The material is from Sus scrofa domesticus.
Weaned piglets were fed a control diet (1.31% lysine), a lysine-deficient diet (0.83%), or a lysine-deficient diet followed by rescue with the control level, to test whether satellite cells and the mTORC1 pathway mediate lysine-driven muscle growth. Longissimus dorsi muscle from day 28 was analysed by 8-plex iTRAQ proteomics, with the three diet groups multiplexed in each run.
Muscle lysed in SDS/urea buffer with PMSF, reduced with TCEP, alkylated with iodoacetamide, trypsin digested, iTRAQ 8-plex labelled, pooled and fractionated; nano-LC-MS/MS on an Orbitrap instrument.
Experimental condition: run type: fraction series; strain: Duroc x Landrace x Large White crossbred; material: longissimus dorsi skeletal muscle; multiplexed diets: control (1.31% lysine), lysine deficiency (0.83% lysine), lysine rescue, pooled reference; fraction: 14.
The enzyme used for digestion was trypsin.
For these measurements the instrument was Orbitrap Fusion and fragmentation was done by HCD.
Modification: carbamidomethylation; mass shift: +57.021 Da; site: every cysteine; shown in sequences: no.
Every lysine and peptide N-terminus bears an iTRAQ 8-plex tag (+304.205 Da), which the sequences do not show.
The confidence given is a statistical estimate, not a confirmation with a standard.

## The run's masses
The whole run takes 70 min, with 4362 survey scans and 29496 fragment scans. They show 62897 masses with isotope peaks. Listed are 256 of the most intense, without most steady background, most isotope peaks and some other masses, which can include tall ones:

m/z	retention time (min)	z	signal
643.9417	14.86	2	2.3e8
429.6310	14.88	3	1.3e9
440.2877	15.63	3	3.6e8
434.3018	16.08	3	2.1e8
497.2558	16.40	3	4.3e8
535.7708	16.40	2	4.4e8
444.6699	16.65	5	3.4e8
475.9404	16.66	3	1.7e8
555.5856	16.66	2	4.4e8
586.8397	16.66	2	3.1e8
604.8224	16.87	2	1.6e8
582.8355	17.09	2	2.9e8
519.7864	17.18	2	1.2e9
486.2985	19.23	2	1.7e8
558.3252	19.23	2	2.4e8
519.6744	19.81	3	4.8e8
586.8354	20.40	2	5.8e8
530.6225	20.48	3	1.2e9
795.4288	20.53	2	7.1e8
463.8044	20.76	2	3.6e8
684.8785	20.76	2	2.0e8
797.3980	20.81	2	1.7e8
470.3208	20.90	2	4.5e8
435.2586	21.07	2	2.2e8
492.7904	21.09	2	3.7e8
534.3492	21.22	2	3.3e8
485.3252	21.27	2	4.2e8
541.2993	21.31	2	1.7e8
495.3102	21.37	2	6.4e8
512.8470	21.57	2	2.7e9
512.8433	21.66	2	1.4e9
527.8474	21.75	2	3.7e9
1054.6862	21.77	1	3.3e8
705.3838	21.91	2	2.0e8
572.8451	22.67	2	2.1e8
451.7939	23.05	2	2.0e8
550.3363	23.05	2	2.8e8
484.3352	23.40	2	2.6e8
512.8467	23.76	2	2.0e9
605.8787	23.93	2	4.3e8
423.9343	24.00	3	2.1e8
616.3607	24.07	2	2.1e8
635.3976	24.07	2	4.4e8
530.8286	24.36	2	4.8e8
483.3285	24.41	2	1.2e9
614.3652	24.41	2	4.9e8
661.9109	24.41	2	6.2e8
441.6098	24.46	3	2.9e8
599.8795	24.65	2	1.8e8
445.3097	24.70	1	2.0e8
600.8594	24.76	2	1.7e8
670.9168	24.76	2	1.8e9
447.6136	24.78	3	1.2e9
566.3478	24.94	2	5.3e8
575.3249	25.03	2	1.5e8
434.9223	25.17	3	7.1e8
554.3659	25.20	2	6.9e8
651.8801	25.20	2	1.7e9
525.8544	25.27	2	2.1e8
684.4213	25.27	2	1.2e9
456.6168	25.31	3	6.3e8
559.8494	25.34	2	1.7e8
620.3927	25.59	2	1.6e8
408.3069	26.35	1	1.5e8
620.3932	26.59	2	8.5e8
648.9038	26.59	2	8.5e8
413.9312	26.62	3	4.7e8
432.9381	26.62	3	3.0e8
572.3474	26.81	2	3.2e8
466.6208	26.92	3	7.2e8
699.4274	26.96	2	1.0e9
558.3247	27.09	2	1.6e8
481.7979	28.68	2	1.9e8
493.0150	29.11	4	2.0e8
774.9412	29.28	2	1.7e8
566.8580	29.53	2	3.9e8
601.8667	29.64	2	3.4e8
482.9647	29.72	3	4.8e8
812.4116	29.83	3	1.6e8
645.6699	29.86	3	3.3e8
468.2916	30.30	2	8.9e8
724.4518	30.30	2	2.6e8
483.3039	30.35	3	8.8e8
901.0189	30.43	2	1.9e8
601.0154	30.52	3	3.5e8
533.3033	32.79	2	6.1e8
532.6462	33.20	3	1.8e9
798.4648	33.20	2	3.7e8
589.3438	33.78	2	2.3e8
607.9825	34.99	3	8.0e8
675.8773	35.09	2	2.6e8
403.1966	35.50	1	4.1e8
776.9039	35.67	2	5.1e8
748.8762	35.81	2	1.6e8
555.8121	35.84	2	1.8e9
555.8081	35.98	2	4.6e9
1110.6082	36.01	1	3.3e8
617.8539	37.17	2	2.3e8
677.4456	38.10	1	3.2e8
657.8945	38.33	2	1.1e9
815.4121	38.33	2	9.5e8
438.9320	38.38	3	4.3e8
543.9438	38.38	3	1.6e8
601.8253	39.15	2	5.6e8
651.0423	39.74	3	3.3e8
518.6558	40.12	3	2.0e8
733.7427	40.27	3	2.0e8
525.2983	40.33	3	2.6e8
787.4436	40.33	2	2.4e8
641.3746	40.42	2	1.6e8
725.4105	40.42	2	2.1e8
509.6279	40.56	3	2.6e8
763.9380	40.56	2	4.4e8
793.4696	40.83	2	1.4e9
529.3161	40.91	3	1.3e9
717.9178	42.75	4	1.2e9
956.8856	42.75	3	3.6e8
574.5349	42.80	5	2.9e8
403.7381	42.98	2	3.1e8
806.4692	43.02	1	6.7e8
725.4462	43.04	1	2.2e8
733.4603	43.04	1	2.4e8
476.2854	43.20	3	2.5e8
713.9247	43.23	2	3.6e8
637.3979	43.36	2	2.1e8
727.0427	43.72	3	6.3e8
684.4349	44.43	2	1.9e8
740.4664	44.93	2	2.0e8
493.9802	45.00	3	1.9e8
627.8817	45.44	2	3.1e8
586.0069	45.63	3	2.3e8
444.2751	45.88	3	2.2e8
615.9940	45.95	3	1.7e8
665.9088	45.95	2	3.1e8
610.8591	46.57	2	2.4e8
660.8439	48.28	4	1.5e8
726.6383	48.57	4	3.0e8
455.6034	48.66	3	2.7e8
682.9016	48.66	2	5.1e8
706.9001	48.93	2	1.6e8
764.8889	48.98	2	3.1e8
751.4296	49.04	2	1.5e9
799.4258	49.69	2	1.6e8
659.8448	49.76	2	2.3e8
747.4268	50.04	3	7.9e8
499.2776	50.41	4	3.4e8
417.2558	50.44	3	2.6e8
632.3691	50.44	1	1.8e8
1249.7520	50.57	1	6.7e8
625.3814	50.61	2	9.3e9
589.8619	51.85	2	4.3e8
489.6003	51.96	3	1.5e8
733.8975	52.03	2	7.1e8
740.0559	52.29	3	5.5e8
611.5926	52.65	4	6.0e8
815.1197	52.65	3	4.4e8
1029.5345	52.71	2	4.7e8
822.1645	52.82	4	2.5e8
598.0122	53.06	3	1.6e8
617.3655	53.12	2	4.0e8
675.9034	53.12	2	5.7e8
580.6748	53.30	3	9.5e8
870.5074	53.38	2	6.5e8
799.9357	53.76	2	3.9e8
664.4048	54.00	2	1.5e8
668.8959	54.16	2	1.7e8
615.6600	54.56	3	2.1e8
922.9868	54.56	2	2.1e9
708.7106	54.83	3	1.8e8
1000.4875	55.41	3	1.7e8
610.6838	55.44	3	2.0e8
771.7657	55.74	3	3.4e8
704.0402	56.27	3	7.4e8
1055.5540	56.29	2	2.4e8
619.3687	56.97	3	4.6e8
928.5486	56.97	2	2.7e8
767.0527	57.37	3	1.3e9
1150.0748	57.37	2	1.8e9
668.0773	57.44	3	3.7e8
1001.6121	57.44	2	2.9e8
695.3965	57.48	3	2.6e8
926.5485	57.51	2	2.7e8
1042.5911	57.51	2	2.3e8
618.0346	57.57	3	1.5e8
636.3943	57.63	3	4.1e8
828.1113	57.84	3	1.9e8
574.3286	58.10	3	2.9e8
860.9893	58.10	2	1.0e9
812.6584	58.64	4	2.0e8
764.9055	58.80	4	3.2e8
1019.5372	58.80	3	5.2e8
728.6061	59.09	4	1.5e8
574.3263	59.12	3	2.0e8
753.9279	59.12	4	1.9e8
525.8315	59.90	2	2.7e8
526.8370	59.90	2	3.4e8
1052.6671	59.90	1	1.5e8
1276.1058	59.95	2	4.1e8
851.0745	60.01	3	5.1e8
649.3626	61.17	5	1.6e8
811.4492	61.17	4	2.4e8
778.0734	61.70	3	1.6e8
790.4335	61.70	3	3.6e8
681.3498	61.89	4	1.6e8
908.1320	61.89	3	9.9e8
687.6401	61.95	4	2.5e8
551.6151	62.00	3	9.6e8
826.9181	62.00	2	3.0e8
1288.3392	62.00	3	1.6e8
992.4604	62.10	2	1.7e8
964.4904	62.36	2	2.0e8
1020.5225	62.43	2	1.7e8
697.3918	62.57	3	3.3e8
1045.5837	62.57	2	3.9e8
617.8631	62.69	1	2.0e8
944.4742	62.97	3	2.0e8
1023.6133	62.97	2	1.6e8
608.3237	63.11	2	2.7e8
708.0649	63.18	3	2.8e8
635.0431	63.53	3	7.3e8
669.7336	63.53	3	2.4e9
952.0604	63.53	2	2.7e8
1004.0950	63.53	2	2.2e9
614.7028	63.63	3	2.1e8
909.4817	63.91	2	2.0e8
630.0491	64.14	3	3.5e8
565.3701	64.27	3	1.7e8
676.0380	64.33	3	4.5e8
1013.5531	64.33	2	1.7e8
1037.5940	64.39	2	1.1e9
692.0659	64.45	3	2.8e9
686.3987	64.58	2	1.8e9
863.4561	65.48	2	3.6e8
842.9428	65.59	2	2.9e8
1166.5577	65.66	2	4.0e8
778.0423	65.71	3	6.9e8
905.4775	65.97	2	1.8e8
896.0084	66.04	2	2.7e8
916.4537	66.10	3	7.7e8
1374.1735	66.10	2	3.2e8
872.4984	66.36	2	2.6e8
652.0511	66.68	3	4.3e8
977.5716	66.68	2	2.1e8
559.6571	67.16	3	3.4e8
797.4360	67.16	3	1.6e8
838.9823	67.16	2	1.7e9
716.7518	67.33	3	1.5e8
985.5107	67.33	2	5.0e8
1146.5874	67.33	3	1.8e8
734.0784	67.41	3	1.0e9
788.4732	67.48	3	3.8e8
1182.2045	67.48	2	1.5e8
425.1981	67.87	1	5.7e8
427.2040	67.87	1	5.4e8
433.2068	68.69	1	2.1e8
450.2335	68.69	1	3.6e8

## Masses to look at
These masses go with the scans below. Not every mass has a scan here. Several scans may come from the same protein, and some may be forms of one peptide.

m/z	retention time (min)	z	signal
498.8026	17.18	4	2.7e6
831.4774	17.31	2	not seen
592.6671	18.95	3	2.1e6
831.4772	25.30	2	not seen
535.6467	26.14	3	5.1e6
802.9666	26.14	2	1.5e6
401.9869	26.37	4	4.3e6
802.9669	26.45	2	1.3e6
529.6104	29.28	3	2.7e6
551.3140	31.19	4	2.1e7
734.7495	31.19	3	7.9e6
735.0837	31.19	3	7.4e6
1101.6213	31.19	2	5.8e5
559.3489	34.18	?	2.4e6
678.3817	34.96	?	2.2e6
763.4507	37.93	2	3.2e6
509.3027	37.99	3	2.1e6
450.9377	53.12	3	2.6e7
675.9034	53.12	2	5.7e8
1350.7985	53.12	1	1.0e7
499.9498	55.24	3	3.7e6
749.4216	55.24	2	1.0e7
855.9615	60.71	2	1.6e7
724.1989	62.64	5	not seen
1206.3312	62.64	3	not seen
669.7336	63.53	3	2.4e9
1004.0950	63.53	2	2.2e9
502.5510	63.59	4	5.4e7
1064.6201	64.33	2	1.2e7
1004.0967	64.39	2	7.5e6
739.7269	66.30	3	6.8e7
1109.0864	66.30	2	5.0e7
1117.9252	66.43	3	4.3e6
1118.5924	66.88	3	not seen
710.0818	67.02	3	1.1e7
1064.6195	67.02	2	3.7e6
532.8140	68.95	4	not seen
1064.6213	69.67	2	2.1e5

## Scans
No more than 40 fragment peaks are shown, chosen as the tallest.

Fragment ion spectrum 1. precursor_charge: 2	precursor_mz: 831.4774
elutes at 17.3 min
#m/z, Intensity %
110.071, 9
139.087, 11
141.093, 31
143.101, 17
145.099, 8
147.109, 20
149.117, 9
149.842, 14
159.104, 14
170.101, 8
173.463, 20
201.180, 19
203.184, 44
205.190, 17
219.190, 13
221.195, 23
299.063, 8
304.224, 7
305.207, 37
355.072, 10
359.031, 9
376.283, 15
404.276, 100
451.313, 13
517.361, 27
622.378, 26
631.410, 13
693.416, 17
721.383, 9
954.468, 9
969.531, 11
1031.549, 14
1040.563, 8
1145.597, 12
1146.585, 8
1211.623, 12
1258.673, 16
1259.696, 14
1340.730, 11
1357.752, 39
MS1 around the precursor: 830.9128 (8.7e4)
Putative IDs:
* VINGGSHAGNK - 99%
Ion assignments: b1 = 404.276, b2 = 517.361, y3 = 622.378, y4 = 693.416, y10 = 1258.673, a1 = 376.283, y8 = 1031.549, b3 = 631.410, y1 = 451.313, y9 = 1145.597, b10 = 1211.623, b7 = 969.531, immonium H = 110.071, b8 = 1040.563

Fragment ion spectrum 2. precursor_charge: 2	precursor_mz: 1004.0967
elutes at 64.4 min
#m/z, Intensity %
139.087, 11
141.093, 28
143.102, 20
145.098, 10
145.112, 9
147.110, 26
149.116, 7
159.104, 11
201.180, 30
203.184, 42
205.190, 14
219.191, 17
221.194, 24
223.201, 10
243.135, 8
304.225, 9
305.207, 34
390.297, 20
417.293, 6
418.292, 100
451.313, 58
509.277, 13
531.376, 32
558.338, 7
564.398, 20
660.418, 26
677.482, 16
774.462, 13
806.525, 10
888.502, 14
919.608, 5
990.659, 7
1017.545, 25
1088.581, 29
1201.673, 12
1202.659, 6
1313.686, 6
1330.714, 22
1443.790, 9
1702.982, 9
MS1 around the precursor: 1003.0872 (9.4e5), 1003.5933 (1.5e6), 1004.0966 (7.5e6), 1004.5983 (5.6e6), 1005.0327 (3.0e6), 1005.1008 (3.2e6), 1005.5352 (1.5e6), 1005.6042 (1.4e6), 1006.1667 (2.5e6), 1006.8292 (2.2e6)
Putative IDs:
* ILENNEALELLK - 99%
Ion assignments: b1 = 418.292, y1 = 451.313, b2 = 531.376, b7 = 1088.581, b3 = 660.418, b6 = 1017.545, b9 = 1330.714, a1 = 390.297, y2 = 564.398, y3 = 677.482, b5 = 888.502, b4 = 774.462, b8 = 1201.673, y4 = 806.525, b10 = 1443.790, internal LE = 243.135, b9-NH3 = 1313.686, y5 = 919.608

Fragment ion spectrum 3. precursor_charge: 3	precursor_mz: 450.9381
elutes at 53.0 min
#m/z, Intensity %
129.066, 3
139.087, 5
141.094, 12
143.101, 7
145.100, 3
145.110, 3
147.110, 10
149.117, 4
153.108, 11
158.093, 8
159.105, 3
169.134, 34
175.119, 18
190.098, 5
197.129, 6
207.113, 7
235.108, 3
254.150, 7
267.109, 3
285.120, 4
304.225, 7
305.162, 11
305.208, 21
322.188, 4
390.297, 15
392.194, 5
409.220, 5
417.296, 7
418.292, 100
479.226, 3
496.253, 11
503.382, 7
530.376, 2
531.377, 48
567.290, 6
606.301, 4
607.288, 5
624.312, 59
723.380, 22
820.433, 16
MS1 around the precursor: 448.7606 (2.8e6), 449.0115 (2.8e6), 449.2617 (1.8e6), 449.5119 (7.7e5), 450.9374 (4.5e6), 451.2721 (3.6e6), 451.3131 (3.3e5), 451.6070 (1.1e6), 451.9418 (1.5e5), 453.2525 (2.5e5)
Putative IDs:
* ILPVGASSFR - 99%
Ion assignments: y6 = 624.312, b2 = 531.377, internal PV-CO = 169.134, y7 = 723.380, y1 = 175.119, y8 = 820.433, y2-NH3 = 305.162, y4 = 496.253, y1-NH3 = 158.093, internal PVG = 254.150, internal SF-CO = 207.113, a2 = 503.382, internal PV = 197.129, y5 = 567.290, y3-NH3 = 392.194, y6-NH3 = 607.288, y3 = 409.220, y2 = 322.188, y6-H2O = 606.301, internal SF = 235.108, y4-NH3 = 479.226, internal GA = 129.066

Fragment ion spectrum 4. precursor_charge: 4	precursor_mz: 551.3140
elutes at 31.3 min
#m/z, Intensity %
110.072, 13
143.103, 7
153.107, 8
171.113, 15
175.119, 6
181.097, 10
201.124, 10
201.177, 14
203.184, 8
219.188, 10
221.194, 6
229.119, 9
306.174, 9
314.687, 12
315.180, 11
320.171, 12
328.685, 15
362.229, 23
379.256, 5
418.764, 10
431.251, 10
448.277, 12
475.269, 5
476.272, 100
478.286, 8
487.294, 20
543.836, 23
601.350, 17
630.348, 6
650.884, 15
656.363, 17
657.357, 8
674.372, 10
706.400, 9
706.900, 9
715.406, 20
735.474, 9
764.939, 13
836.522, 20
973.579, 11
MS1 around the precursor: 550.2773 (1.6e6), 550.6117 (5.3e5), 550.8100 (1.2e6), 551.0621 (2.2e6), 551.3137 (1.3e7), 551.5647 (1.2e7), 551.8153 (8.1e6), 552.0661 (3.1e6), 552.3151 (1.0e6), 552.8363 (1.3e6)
Putative IDs:
* GNPTVEVDLHTAKGR - 99%
Ion assignments: b2 = 476.272, b1 = 362.229, y7^2 = 543.836, y10^2 = 715.406, y5 = 836.522, y6^2 = 487.294, y8^2 = 601.350, b4-H2O = 656.363, y9^2 = 650.884, y11^2 = 764.939, immonium H = 110.072, a2 = 448.277, y6 = 973.579, y5^2 = 418.764, internal TV = 201.124, b4 = 674.372, internal VE = 229.119, y10-H2O^2 M+1 = 706.900, y4 = 735.474, y10-H2O^2 = 706.400, y6-H2O^2 = 478.286, y1 = 175.119

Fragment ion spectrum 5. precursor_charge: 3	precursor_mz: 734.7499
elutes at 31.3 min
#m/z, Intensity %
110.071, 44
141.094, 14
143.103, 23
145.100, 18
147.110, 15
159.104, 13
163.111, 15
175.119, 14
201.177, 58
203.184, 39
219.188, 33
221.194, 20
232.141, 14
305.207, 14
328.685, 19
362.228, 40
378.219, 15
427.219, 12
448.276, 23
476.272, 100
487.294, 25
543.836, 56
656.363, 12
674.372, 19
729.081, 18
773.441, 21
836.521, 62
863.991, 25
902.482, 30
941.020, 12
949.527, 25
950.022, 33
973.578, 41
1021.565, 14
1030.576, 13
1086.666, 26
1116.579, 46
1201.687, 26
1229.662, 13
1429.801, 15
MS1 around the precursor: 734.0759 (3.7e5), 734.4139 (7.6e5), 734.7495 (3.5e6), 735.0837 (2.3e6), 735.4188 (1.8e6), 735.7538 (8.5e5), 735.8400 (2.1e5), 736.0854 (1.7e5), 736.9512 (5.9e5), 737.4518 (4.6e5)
Same neutral mass as scan 4, at another charge and at about the same time. The peaks in common include scan 4's b1, b2, b4, y1, y5, y6, y6^2 and y7^2.
Putative IDs:
* GNPTVEVDLHTAKGR - 99%
Ion assignments: b2 = 476.272, y5 = 836.521, y7^2 = 543.836, b8 = 1116.579, immonium H = 110.071, y6 = 973.578, b1 = 362.228, b6 = 902.482, y8 = 1201.687, y7 = 1086.666, y13^2 = 863.991, y6^2 = 487.294, a2 = 448.276, b5 = 773.441, b4 = 674.372, precursor-NH3^3 = 729.081, y10 = 1429.801, y1 = 175.119, y2 = 232.141, b9 = 1229.662, b4-H2O = 656.363, internal PTVE = 427.219

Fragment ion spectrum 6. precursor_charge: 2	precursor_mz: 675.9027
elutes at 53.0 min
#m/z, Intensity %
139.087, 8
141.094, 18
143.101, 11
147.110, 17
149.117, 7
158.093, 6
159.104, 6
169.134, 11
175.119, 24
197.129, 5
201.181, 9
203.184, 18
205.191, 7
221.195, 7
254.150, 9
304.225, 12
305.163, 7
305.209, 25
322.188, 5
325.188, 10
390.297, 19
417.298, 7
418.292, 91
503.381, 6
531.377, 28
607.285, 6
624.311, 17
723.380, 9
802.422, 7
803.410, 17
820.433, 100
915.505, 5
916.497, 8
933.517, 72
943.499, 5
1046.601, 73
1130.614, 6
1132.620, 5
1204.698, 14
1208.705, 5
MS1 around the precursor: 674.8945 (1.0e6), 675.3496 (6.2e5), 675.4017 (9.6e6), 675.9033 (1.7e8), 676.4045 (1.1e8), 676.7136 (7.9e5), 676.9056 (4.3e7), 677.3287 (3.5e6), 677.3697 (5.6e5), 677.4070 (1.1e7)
Same neutral mass as scan 3, in a different charge state and at about the same time. Recurring here: that scan's b2, y1, y2, y6, y7 and y8.
Putative IDs:
* ILPVGASSFR - 99%
Ion assignments: y8 = 820.433, y9 = 933.517, b2 = 531.377, y1 = 175.119, y6 = 624.311, y8-NH3 = 803.410, internal PV-CO = 169.134, internal PVGA = 325.188, y7 = 723.380, internal PVG = 254.150, y9-NH3 = 916.497, y2-NH3 = 305.163, y8-H2O = 802.422, y6-NH3 = 607.285, y1-NH3 = 158.093, internal PV = 197.129, y9-H2O = 915.505, y2 = 322.188

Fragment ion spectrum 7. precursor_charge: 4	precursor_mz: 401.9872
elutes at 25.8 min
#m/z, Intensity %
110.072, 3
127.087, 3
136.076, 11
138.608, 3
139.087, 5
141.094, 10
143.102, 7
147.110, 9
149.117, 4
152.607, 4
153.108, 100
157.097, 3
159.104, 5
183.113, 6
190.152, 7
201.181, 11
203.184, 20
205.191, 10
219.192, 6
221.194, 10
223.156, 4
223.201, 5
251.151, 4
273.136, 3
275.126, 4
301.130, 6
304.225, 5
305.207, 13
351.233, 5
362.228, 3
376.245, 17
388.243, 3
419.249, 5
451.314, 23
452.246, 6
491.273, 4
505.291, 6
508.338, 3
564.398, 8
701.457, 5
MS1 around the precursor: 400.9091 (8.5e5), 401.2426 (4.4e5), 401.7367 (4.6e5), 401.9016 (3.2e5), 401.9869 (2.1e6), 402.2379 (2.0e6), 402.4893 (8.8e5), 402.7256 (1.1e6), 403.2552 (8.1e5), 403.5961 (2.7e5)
Putative IDs:
* AEVYHHLK - 99%
Ion assignments: y1 = 451.314, b1 = 376.245, immonium Y = 136.076, y2 = 564.398, b2 = 505.291, y3^2 = 351.233, y3 = 701.457, y5^4 = 251.151, immonium H = 110.072

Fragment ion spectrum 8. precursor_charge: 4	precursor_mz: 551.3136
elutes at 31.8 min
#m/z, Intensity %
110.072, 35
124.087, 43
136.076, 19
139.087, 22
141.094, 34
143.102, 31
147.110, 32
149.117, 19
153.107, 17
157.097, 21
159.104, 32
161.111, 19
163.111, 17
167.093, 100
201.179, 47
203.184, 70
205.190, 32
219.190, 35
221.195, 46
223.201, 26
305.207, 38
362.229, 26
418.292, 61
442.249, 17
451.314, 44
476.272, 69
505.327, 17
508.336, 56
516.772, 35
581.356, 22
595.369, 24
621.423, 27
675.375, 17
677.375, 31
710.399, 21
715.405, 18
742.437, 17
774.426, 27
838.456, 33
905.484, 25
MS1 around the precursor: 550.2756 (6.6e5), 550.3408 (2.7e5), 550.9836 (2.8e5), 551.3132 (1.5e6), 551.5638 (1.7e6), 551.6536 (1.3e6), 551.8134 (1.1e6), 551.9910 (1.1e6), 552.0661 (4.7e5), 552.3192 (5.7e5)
The same precursor as scan 4 and at about the same time. Shared peaks include scan 4's b1, b2 and y10^2.
Putative IDs:
* GNPTVEVDLHTAKGR - 60%
Ion assignments: b2 = 476.272, immonium H = 110.072, b1 = 362.229, y10^2 = 715.405

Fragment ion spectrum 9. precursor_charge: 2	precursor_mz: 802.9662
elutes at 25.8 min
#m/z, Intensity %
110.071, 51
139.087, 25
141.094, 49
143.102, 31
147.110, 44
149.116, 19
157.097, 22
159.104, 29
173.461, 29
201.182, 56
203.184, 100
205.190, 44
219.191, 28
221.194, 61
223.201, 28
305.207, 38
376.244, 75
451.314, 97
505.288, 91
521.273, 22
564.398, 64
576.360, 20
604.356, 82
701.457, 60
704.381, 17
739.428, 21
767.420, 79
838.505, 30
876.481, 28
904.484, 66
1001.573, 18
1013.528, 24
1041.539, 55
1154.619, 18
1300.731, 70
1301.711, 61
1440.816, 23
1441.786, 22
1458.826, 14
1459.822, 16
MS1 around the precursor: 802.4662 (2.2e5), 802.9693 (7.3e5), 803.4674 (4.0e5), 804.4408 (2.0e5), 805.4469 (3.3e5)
The same neutral mass as scan 7, at another charge and at about the same time. The peaks in common include scan 7's b1, b2, y1, y2 and y3.
Putative IDs:
* AEVYHHLK - 99%
Ion assignments: y1 = 451.314, b2 = 505.288, b3 = 604.356, b4 = 767.420, b1 = 376.244, b5 = 904.484, y2 = 564.398, y3 = 701.457, b6 = 1041.539, immonium H = 110.071, intact tag = 305.207, y4 = 838.505, a5 = 876.481, b6^2 = 521.273, a4 = 739.428, a3 = 576.360, b7 = 1154.619, y5 = 1001.573

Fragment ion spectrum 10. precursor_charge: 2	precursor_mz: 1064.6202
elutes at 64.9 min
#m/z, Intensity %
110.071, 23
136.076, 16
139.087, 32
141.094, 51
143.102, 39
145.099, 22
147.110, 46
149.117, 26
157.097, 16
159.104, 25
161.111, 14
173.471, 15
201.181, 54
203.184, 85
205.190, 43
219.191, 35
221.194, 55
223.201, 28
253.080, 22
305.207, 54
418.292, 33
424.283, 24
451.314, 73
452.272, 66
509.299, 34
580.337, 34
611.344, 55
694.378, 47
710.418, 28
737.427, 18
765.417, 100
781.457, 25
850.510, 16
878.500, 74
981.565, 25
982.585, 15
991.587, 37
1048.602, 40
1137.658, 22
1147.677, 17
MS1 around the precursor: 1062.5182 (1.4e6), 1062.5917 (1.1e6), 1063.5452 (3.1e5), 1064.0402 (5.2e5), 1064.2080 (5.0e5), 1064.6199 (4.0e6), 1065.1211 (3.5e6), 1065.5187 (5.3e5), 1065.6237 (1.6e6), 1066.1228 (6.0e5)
Putative IDs:
* FGANAILGVSLAVCK - 99%
Ion assignments: b5 = 765.417, b6 = 878.500, y1 = 451.314, b1 = 452.272, y2 = 611.344, b4 = 694.378, b8 = 1048.602, b7 = 991.587, b2 = 509.299, b3 = 580.337, y3 = 710.418, y4 = 781.457, y6 = 981.565, a1 = 424.283, y8 = 1137.658, a5 = 737.427, b9 = 1147.677, a6 = 850.510, internal GV = 157.097

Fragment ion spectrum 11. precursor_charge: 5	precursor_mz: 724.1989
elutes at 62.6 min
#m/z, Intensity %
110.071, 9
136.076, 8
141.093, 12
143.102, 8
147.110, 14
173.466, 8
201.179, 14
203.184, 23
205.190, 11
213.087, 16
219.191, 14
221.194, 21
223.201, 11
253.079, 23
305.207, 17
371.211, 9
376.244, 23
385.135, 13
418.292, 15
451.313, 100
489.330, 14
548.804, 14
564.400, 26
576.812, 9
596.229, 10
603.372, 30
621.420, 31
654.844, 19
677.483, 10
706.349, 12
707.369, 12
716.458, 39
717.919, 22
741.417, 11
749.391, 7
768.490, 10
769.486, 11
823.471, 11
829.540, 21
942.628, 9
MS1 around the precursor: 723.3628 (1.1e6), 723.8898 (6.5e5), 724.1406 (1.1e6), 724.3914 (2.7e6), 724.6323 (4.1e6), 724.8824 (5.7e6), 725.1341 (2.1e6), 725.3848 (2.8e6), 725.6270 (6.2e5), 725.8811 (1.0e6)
Putative IDs:
* HIADLAGNPDLVLPVPAFNVINGGSHAGN[Deamidated]K - 15%
* HIADLAGNPDLVLPVPAFNVINGGSHAGNK with an M+1 precursor - 10%
* HIADLAGNPDLVLPVPAFNVIN[Deamidated]GGSHAGNK - 10%
Ion assignments under the best match: y1 = 451.313, b10^2 = 654.844, b8^2 = 548.804, b4 = 741.417, immonium H = 110.071, b4^2 = 371.211

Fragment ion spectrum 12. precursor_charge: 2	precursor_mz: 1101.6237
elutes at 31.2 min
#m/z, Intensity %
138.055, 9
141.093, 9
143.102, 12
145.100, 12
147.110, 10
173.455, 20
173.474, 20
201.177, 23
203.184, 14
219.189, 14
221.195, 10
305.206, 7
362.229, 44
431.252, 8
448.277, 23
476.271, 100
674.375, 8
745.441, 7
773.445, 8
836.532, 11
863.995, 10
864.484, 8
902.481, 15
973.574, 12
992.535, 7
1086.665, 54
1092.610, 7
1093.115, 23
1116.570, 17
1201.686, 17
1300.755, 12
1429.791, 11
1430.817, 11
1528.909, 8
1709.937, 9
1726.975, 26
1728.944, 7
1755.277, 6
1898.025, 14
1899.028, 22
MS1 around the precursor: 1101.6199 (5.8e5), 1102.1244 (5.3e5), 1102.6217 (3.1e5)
Same neutral mass as scan 5, at another charge and at about the same time. Recurring here: scan 5's b6, b8, y5, y6, y7, y8, y10 and y13^2.
Putative IDs:
* GNPTVEVDLHTAKGR - 99%
Ion assignments: b2 = 476.271, y7 = 1086.665, b1 = 362.229, y13 = 1726.975, precursor-NH3^2 = 1093.115, a2 = 448.277, b8 = 1116.570, y8 = 1201.686, b6 = 902.481, y9 = 1300.755, y6 = 973.574, y10 = 1429.791, y5 = 836.532, y13^2 = 863.995, y13-NH3 = 1709.937, b4 = 674.375, b5 = 773.445, a5 = 745.441, precursor-H2O^2 = 1092.610

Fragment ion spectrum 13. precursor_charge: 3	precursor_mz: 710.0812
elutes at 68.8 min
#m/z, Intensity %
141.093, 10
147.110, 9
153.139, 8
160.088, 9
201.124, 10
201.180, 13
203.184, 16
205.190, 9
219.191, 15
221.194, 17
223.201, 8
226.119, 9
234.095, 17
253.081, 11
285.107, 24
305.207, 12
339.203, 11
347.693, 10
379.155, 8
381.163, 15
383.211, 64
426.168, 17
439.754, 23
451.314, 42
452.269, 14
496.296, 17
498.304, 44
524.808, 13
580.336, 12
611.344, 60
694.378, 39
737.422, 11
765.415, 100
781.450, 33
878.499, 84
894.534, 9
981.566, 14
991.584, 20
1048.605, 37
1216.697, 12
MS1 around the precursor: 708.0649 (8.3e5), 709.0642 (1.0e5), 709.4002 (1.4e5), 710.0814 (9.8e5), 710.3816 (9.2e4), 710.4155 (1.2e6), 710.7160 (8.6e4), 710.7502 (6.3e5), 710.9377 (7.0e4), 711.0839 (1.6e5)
The same neutral mass as scan 10, at another charge, but 4 min later. Recurring here: scan 10's b5, b6, b7, b8, y1, y2, y4 and y6.
Putative IDs:
* FGANAILGVSLAVCK - 99%
Ion assignments: b5 = 765.415, b6 = 878.499, y2 = 611.344, y1 = 451.314, b4 = 694.378, b8 = 1048.605, y4 = 781.450, b7 = 991.584, y6 = 981.566, b3 = 580.336, b10-H2O = 1216.697, a5 = 737.422, internal SL = 201.124, y5 = 894.534

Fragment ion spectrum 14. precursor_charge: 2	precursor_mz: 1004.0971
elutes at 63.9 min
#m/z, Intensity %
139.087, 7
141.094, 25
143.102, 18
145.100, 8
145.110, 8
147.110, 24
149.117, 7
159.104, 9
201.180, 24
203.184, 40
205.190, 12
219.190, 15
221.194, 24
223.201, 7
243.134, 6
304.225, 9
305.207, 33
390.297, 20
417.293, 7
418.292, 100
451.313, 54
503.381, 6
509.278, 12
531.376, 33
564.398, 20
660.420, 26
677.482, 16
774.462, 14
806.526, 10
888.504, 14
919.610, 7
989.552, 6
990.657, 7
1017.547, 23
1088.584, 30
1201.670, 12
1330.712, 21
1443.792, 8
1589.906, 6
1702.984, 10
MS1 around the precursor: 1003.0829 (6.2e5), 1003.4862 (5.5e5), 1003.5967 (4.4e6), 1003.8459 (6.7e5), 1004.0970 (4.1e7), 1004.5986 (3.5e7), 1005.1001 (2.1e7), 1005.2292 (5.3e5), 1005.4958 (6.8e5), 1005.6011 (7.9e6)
The same precursor as scan 2 and at about the same time. Shared peaks include that scan's b8, b9, b10, y1, y2, y3, y4 and y5.
Putative IDs:
* ILENNEALELLK - 99%
Ion assignments: b1 = 418.292, y1 = 451.313, b2 = 531.376, b7 = 1088.584, b3 = 660.420, b6 = 1017.547, b9 = 1330.712, a1 = 390.297, y2 = 564.398, y3 = 677.482, b4 = 774.462, b5 = 888.504, b8 = 1201.670, y4 = 806.526, b10 = 1443.792, y5 = 919.610, internal LE = 243.134, a6 = 989.552, a2 = 503.381, y11 = 1589.906

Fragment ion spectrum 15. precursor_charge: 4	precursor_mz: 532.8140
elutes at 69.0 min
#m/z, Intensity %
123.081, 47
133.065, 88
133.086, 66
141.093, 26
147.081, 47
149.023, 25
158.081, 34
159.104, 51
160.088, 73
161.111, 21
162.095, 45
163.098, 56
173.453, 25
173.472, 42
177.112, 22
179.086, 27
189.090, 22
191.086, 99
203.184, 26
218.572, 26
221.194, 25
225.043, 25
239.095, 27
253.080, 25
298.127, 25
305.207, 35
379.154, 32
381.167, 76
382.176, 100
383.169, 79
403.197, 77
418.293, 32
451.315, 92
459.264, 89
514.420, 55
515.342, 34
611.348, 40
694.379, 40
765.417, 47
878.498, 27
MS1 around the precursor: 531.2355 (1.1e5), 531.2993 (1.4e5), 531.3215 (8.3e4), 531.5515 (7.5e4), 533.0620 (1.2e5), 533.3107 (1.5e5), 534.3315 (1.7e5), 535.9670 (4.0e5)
Same neutral mass as scan 10, at another charge, but 4 min later. The peaks in common include that scan's b4, b5, b6, y1 and y2.
Putative IDs:
* FGANAILGVSLAVCK - 90%
Ion assignments: y1 = 451.315, b5 = 765.417, b4 = 694.379, y2 = 611.348, b6 = 878.498

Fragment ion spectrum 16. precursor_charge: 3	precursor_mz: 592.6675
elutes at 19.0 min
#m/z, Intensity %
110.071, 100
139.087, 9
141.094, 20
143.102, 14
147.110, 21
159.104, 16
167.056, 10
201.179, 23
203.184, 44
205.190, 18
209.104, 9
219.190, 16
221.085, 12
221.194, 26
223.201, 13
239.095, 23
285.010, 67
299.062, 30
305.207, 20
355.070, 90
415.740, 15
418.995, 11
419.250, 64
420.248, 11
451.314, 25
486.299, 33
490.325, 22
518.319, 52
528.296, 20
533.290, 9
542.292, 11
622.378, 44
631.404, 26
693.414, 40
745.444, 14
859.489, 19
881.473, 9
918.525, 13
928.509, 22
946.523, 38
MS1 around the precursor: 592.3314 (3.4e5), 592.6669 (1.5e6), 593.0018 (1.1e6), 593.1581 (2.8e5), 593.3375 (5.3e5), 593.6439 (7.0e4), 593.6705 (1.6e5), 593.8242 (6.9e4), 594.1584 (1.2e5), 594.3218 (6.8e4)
Against scan 1, this peptide measures about 114.04 Da heavier. Recurring here: scan 1's y1, y3 and y4. Shifted by that mass: that scan's b1 to 518.319 (b2 here), b2 to 631.404 (b3 here), b3 to 745.444 (b4 here).
Putative IDs:
* NVINGGSHAGNK - 99%
Ion assignments: immonium H = 110.071, b1 = 419.250, b2 = 518.319, y3 = 622.378, y4 = 693.414, b7 = 946.523, b3 = 631.404, y1 = 451.314, a2 = 490.325, b7-H2O = 928.509, b6 = 859.489, y5^2 = 415.740, b4 = 745.444, a7 = 918.525, b8^2 = 542.292, b8-H2O^2 = 533.290

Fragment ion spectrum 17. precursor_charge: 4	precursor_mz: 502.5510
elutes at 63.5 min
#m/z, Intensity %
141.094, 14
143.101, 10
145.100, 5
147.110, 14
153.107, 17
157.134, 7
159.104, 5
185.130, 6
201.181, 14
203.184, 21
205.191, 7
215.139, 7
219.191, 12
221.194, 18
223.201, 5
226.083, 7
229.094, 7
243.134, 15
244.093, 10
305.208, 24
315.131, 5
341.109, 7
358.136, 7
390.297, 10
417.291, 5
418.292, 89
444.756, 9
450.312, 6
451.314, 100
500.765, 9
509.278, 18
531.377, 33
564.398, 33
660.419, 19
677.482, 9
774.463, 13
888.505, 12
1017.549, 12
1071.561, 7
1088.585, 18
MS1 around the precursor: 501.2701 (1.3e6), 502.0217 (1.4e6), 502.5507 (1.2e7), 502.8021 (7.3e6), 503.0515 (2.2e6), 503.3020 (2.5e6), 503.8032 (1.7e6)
The same neutral mass as scan 2, at another charge. Shared peaks include scan 2's b3, b4, b5, b6, b7, y1, y2 and y3.
Putative IDs:
* ILENNEALELLK - 99%
Ion assignments: y1 = 451.314, b1 = 418.292, b2 = 531.377, y2 = 564.398, b3 = 660.419, b7 = 1088.585, internal LE = 243.134, b4 = 774.463, b6 = 1017.549, b5 = 888.505, a1 = 390.297, internal EN = 244.093, y3 = 677.482, internal LE-CO = 215.139, internal ENN = 358.136, b7-NH3 = 1071.561, internal NN = 229.094, internal EN-H2O = 226.083, internal NEA = 315.131

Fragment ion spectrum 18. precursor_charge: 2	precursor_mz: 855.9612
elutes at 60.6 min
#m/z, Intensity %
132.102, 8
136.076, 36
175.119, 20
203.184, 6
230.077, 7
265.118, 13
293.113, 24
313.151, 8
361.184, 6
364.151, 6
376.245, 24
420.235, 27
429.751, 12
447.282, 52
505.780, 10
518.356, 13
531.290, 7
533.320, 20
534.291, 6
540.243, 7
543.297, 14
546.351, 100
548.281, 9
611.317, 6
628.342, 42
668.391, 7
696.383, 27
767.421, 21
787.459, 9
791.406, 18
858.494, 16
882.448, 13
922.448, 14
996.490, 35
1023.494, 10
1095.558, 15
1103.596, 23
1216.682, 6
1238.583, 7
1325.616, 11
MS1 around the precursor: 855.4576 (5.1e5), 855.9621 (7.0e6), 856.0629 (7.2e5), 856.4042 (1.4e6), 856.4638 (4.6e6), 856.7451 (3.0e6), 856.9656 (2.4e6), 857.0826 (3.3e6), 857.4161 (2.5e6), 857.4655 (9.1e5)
Putative IDs:
* AAVPSGASTGIYEAL - 99%
Ion assignments: b3 = 546.351, b2 = 447.282, immonium Y = 136.076, b1 = 376.245, internal YE = 293.113, b10 = 1103.596, b7 = 858.494, internal YE-CO = 265.118, a3 = 518.356, b6 = 787.459, y1 = 132.102, internal PSGA = 313.151, internal YEA = 364.151, b11 = 1216.682

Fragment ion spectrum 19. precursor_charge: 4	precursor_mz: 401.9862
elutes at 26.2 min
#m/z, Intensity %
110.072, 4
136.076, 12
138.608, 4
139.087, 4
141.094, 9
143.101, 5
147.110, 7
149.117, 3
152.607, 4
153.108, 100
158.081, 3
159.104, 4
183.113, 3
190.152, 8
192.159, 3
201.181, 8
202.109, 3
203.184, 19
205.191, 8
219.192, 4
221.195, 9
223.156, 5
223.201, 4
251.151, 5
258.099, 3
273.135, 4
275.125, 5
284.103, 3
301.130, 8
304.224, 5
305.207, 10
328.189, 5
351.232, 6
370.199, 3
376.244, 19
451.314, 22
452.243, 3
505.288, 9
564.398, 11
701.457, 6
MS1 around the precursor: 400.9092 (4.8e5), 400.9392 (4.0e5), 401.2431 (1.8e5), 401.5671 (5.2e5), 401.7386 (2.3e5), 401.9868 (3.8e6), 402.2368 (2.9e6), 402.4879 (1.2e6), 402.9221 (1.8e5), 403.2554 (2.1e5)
The same neutral mass as scan 9, in a different charge state and at about the same time. The peaks in common include that scan's b1, b2, y1, y2 and y3.
Putative IDs:
* AEVYHHLK - 99%
Ion assignments: y1 = 451.314, b1 = 376.244, immonium Y = 136.076, y2 = 564.398, b2 = 505.288, y3 = 701.457, y3^2 = 351.232, y5^4 = 251.151, immonium H = 110.072

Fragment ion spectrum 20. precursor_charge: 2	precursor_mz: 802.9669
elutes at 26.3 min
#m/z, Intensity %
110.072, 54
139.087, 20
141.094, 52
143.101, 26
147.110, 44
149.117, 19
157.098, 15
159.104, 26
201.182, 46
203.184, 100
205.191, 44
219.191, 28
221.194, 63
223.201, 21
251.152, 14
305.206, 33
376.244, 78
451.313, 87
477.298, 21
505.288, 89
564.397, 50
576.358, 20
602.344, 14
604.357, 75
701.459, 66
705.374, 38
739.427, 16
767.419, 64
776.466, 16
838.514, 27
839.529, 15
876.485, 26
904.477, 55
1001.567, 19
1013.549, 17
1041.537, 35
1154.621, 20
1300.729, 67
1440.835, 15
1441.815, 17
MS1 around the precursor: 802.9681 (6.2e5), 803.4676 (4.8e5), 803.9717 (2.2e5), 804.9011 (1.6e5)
Same neutral mass as scan 7, in a different charge state and at about the same time. The peaks in common include scan 7's b1, b2, y1, y2 and y3.
Putative IDs:
* AEVYHHLK - 99%
Ion assignments: b2 = 505.288, y1 = 451.313, b1 = 376.244, b3 = 604.357, y3 = 701.459, b4 = 767.419, b5 = 904.477, immonium H = 110.072, y2 = 564.397, b6 = 1041.537, y4 = 838.514, a5 = 876.485, a2 = 477.298, a3 = 576.358, b7 = 1154.621, y5 = 1001.567, a4 = 739.427

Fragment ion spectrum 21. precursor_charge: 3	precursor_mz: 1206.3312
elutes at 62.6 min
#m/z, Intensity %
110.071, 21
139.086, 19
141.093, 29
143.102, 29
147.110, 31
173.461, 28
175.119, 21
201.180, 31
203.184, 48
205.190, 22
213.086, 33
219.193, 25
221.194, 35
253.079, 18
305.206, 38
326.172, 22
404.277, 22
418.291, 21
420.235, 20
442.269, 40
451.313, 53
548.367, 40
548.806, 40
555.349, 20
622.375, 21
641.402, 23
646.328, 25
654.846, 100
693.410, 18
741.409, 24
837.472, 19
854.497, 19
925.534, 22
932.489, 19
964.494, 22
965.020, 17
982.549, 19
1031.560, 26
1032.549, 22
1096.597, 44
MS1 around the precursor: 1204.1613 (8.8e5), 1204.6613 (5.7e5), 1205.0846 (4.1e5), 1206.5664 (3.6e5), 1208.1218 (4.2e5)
Putative IDs:
* HIADLAGNPDLVLPVPAFNVINGGSHAGNK with an M+1 precursor - 70%
* HIADLAGNPDLVLPVPAFNVIN[Deamidated]GGSHAGNK - 15%
The extra dalton could be deamidation or an isotope peak.
Ion assignments under the best match: b10^2 = 654.846, y1 = 451.313, b8 = 1096.597, b8^2 = 548.806, b1 = 442.269, internal PD = 213.086, y8 = 1031.560, b10-NH3^2 = 646.328, b4 = 741.409, b6 = 925.534, immonium H = 110.071, y3 = 622.375, b2 = 555.349, b7 = 982.549, b5 = 854.497, y4 = 693.410

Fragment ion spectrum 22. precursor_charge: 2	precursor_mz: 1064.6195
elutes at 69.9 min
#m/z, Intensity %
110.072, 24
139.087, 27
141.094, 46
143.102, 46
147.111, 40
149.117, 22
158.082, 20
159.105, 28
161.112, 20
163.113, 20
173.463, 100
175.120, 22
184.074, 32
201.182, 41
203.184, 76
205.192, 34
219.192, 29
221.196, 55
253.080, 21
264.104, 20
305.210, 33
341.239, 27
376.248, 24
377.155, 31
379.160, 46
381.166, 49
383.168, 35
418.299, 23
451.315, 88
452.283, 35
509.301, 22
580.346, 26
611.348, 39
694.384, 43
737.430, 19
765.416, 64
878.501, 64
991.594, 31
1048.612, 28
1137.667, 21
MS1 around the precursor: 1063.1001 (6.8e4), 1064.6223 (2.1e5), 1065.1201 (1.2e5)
The same precursor as scan 10, but 5 min later. The peaks in common include scan 10's b4, b5, b6, b7, b8, y1, y2 and y8.
Putative IDs:
* FGANAILGVSLAVCK - 99%
Ion assignments: y1 = 451.315, b5 = 765.416, b6 = 878.501, b4 = 694.384, y2 = 611.348, b1 = 452.283, b7 = 991.594, b8 = 1048.612, b3 = 580.346, b2 = 509.301, y8 = 1137.667, a5 = 737.430

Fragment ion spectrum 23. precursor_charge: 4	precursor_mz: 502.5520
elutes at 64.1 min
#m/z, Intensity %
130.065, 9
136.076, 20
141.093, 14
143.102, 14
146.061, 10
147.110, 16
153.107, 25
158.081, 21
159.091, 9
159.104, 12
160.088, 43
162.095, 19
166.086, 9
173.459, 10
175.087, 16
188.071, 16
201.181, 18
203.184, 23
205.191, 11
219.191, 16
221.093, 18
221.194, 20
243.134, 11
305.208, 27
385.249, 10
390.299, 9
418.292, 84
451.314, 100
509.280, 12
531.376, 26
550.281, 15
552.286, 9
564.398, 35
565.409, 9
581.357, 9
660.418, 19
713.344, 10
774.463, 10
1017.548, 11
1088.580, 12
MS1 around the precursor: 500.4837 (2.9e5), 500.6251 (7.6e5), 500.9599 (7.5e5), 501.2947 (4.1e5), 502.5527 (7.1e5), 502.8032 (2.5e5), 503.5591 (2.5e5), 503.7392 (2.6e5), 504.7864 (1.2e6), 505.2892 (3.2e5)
Same neutral mass as scan 2, in a different charge state and at about the same time. Shared peaks include that scan's b1, b2, b3, b4, b6, b7, y1 and y2.
Putative IDs:
* ILENNEALELLK - 99%
Ion assignments: y1 = 451.314, b1 = 418.292, y2 = 564.398, intact tag = 305.208, b2 = 531.376, b3 = 660.418, b7 = 1088.580, b6 = 1017.548, b4 = 774.463, a1 = 390.299

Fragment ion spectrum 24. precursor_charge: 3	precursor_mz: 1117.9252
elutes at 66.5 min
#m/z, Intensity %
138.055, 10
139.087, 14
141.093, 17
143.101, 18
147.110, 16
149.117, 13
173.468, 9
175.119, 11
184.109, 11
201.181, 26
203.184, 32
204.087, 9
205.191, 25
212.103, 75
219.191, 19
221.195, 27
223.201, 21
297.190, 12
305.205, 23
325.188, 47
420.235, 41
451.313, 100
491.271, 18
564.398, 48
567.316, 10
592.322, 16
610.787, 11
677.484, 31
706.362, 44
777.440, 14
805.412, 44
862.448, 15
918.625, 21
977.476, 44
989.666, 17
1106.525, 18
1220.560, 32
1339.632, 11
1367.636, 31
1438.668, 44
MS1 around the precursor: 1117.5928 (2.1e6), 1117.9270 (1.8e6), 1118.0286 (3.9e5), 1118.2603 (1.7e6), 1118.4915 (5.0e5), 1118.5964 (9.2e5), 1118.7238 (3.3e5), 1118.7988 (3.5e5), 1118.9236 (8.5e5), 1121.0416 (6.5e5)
Against scan 14, the neutral mass is about 1344.57 Da heavier. Recurring here: scan 14's y1, y2 and y3.
Putative IDs:
* DATNVGDEGGFAPNILENNEALELLK - 99%
Ion assignments: y1 = 451.313, internal PN = 212.103, y2 = 564.398, internal PNI = 325.188, b7 = 977.476, b4 = 706.362, b12 = 1438.668, b1 = 420.235, b10 = 1220.560, y3 = 677.484, b11 = 1367.636, b2 = 491.271, b8 = 1106.525, b3 = 592.322, b6 = 862.448, a11 = 1339.632

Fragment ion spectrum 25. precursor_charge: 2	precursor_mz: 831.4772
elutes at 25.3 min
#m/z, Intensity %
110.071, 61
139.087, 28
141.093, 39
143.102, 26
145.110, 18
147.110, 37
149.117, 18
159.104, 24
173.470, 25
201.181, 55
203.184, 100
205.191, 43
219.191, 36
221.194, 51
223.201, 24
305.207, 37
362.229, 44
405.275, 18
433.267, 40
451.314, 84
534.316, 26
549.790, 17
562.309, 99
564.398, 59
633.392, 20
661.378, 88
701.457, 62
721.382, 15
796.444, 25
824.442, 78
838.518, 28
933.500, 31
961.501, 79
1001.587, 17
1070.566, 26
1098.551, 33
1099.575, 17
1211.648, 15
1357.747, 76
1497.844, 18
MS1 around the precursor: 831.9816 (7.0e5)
Against scan 7, the neutral mass is about 57.02 Da heavier. Shared peaks include scan 7's y1, y2 and y3. Moved by the same mass: scan 7's b1 to 433.267 (b2 here), b2 to 562.309 (b3 here).
Putative IDs:
* GAEVYHHLK - 99%
Ion assignments: b3 = 562.309, b4 = 661.378, y1 = 451.314, b6 = 961.501, b5 = 824.442, y3 = 701.457, immonium H = 110.071, y2 = 564.398, b1 = 362.229, b2 = 433.267, b7 = 1098.551, a6 = 933.500, y4 = 838.518, a7 = 1070.566, a3 = 534.316, a5 = 796.444, a2 = 405.275, y5 = 1001.587, b7^2 = 549.790, b8 = 1211.648

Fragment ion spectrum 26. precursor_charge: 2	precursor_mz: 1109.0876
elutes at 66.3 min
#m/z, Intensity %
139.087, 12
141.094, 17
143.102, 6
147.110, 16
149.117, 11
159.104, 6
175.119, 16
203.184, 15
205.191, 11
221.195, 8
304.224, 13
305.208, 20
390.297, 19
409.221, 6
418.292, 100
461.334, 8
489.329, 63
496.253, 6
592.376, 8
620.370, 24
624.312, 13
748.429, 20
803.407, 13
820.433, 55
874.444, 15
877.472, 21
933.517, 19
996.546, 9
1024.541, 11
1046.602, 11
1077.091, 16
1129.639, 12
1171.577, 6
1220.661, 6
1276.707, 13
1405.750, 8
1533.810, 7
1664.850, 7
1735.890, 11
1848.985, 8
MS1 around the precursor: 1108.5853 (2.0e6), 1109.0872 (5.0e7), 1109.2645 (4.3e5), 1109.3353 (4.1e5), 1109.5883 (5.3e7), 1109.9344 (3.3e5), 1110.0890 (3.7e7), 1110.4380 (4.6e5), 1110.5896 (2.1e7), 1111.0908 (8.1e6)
Relative to scan 3, this peptide measures about 866.37 Da heavier. Shared peaks include that scan's y1, y3, y4, y6 and y8.
Putative IDs:
* LAMQEFM[Oxidation]ILPVGASSFR - 99%
Ion assignments: b1 = 418.292, b2 = 489.329, y8 = 820.433, b3 = 620.370, b5 = 877.472, b4 = 748.429, y9 = 933.517, a1 = 390.297, y1 = 175.119, precursor-CH4SO^2 = 1077.091, y12-CH4SO = 1276.707, y6 = 624.312, y8-NH3 = 803.407, y11-CH4SO = 1129.639, b6 = 1024.541, y10 = 1046.602, y16-CH4SO = 1735.890, a6 = 996.546, a3 = 592.376, y13-CH4SO = 1405.750, a2 = 461.334, y14-CH4SO = 1533.810, y15-CH4SO = 1664.850, y4 = 496.253, y3 = 409.221, b7 = 1171.577, b8-CH4SO = 1220.661

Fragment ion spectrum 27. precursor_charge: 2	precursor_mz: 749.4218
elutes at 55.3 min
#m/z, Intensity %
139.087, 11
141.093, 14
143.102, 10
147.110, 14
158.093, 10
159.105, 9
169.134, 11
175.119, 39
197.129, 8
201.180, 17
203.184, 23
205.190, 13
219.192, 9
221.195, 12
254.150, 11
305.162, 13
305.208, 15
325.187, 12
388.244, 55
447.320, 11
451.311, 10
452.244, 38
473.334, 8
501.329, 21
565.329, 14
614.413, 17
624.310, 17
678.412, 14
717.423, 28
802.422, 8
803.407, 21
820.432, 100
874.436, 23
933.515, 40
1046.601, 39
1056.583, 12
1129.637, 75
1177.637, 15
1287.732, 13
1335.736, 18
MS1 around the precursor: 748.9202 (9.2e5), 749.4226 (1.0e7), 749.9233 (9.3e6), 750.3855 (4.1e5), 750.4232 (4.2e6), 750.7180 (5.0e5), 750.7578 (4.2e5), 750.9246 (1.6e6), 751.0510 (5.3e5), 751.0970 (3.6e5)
Against scan 26, the neutral mass is about 719.33 Da lighter. Shared peaks include scan 26's y1, y6, y8, y9 and y10. Shifted by that mass: that scan's b7 to 452.244 (b1 here).
Putative IDs:
* M[Oxidation]ILPVGASSFR - 99%
Ion assignments: y8 = 820.432, y9 = 933.515, y1 = 175.119, y10 = 1046.601, b1 = 452.244, precursor-CH4SO^2 = 717.423, y8-NH3 = 803.407, y6 = 624.310, b3 = 678.412, b2 = 565.329, y2-NH3 = 305.162, internal PVGA = 325.187, internal PVG = 254.150, internal PV-CO = 169.134, y1-NH3 = 158.093, internal PV = 197.129, y8-H2O = 802.422

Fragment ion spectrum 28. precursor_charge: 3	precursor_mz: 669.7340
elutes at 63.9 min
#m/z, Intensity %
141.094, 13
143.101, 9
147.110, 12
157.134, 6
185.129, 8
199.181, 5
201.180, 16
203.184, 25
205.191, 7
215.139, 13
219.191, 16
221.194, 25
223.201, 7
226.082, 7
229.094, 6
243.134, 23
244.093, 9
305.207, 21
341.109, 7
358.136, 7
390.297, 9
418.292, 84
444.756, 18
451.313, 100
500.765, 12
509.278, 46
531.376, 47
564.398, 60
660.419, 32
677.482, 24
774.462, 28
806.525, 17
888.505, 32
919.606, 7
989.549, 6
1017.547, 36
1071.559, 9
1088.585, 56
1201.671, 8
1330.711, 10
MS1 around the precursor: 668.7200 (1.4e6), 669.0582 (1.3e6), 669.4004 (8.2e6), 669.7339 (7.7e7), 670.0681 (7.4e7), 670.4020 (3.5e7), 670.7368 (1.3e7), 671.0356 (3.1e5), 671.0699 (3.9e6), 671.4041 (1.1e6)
Same neutral mass as scan 14, in a different charge state and at about the same time. The peaks in common include scan 14's b7, b8, b9, y1, y2, y3, y4 and y5.
Putative IDs:
* ILENNEALELLK - 99%
Ion assignments: y1 = 451.313, b1 = 418.292, y2 = 564.398, b7 = 1088.585, b2 = 531.376, b6 = 1017.547, b3 = 660.419, b5 = 888.505, b4 = 774.462, y3 = 677.482, internal LE = 243.134, y4 = 806.525, internal LE-CO = 215.139, b9 = 1330.711, b7-NH3 = 1071.559, a1 = 390.297, internal EN = 244.093, b8 = 1201.671, internal AL = 185.129, y5 = 919.606, internal ENN = 358.136, internal EN-H2O = 226.082, internal AL-CO = 157.134, internal NN = 229.094, a6 = 989.549

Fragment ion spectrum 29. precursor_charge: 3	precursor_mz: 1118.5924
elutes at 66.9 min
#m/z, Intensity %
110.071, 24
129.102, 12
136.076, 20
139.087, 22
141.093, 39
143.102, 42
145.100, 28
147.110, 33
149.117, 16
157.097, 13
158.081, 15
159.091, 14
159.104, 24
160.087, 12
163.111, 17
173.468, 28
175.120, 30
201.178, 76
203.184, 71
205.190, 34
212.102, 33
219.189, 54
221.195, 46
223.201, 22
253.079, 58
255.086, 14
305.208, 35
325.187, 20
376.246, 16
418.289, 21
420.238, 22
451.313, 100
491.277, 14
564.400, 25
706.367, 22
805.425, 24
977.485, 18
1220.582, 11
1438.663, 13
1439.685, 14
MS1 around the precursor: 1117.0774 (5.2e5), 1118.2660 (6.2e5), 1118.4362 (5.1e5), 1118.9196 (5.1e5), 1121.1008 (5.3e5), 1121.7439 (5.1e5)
Putative IDs:
* DATNVGDEGGFAPNILENNEALELLK with an M+2 precursor - 80%
Ion assignments: y1 = 451.313, y2 = 564.400, b5 = 805.425, b4 = 706.367, b1 = 420.238, internal PNI = 325.187, b7 = 977.485, b2 = 491.277, b12 = 1438.663, b10 = 1220.582

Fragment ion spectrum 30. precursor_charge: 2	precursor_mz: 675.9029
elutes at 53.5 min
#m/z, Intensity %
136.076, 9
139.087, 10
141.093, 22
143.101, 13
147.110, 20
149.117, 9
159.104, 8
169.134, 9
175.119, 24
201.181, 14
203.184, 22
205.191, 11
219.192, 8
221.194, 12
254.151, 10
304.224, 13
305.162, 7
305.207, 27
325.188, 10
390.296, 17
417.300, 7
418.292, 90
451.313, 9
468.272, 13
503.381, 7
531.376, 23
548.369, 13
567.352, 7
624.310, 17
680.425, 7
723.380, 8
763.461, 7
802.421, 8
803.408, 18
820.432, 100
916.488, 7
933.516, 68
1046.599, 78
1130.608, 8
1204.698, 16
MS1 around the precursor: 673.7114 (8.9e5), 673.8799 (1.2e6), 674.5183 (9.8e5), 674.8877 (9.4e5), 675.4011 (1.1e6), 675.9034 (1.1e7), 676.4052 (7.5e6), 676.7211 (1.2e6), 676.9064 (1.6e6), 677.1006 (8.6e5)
Same precursor as scan 6 and at about the same time. Shared peaks include that scan's b2, y1, y6, y7, y8 and y9.
Putative IDs:
* ILPVGASSFR - 99%
Ion assignments: y8 = 820.432, b1 = 418.292, y9 = 933.516, y1 = 175.119, b2 = 531.376, y8-NH3 = 803.408, y6 = 624.310, internal PVGA = 325.188, internal PVG = 254.151, y7 = 723.380, y8-H2O = 802.421, y2-NH3 = 305.162, a2 = 503.381, y9-NH3 = 916.488

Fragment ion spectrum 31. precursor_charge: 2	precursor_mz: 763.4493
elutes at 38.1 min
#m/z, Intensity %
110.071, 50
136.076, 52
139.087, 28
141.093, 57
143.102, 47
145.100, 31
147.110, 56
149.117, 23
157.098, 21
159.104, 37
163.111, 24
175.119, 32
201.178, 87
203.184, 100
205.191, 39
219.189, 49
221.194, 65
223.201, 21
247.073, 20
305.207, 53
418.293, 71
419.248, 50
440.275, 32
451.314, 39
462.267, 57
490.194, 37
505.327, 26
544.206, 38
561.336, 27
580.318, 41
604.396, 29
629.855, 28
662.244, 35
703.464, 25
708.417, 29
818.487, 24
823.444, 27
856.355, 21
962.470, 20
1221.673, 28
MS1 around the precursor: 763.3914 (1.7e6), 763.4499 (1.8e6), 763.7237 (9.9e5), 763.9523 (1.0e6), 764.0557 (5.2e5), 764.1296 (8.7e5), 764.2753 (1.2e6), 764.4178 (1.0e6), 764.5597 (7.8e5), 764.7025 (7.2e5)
Putative IDs:
* LSVVDQEK - 99%
Ion assignments: b1 = 418.293, y1 = 451.314, b3 = 604.396, y3 = 708.417, y4 = 823.444, b2 = 505.327, b4 = 703.464, b5 = 818.487

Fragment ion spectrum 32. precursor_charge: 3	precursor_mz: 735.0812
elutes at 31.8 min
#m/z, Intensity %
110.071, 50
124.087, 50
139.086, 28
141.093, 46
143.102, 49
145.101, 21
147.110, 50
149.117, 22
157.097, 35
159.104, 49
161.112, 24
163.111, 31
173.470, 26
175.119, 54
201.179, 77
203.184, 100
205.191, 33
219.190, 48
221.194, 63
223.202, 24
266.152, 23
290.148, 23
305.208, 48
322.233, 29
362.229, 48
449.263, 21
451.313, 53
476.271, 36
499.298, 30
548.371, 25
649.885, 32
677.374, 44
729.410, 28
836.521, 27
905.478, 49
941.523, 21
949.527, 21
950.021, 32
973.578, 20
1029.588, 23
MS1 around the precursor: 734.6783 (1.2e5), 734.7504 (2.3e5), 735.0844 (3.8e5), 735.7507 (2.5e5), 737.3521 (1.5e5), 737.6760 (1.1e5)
Putative IDs:
* GNPTVEVDLHTAKGR with an M+1 precursor - 65%
Ion assignments: y1 = 175.119, immonium H = 110.071, intact tag = 305.208, b1 = 362.229, b2 = 476.271, y5 = 836.521, y6 = 973.578

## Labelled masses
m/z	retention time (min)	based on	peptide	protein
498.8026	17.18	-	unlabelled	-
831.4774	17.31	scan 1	VINGGSHAGNK	ENO3
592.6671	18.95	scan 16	NVINGGSHAGNK	ENO3
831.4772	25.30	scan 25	GAEVYHHLK	ENO3
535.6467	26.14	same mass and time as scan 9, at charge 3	AEVYHHLK	ENO3
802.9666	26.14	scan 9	AEVYHHLK	ENO3
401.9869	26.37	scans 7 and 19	AEVYHHLK	ENO3
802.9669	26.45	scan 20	AEVYHHLK	ENO3
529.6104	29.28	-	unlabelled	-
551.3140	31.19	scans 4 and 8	GNPTVEVDLHTAKGR	ENO3
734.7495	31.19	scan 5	GNPTVEVDLHTAKGR	ENO3
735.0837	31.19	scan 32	GNPTVEVDLHTAKGR with an M+1 precursor (uncertain)	ENO3, if the peptide is right
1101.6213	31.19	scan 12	GNPTVEVDLHTAKGR	ENO3
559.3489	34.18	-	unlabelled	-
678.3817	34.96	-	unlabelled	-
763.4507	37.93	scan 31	LSVVDQEK	ENO3
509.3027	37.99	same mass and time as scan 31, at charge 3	LSVVDQEK	ENO3
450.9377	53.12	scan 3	ILPVGASSFR	ENO3
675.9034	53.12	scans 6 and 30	ILPVGASSFR	ENO3
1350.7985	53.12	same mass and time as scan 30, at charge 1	ILPVGASSFR	ENO3
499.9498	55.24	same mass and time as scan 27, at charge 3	M[Oxidation]ILPVGASSFR	ENO3
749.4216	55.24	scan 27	M[Oxidation]ILPVGASSFR	ENO3
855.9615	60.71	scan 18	AAVPSGASTGIYEAL	ENO3
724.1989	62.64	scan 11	HIADLAGNPDLVLPVPAFNVINGGSHAGN[Deamidated]K (only a guess)	ENO3, if the peptide is right
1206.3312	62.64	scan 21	HIADLAGNPDLVLPVPAFNVINGGSHAGNK with an M+1 precursor (uncertain)	ENO3
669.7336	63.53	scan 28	ILENNEALELLK	ENO3
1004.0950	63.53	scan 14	ILENNEALELLK	ENO3
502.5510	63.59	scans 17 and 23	ILENNEALELLK	ENO3
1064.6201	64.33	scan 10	FGANAILGVSLAVCK	ENO3
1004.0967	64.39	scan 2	ILENNEALELLK	ENO3
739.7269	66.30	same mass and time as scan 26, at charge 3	LAMQEFM[Oxidation]ILPVGASSFR	ENO3
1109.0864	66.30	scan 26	LAMQEFM[Oxidation]ILPVGASSFR	ENO3
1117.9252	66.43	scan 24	DATNVGDEGGFAPNILENNEALELLK	ENO3
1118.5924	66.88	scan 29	DATNVGDEGGFAPNILENNEALELLK with an M+2 precursor (uncertain)	ENO3, if the peptide is right
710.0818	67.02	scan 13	FGANAILGVSLAVCK	ENO3
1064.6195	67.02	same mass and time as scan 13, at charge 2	FGANAILGVSLAVCK	ENO3
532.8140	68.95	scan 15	FGANAILGVSLAVCK	ENO3
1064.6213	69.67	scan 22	FGANAILGVSLAVCK	ENO3

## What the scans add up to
- Scans 1, 2, 3, 4, 5, 6, 7, 9, 10, 12, 13, 14, 15, 16, 17, 18, 19, 20, 21, 22, 23, 24, 25, 26, 27, 28, 30 and 31: 14 peptides of Beta-enolase (ENO3, Q1KYT0). These scans cover residues 16-30, 33-47, 82-89, 106-120, 133-179, 185-193 and 203-228 of its 434 residues. Scans 8, 11, 29 and 32 may belong here too.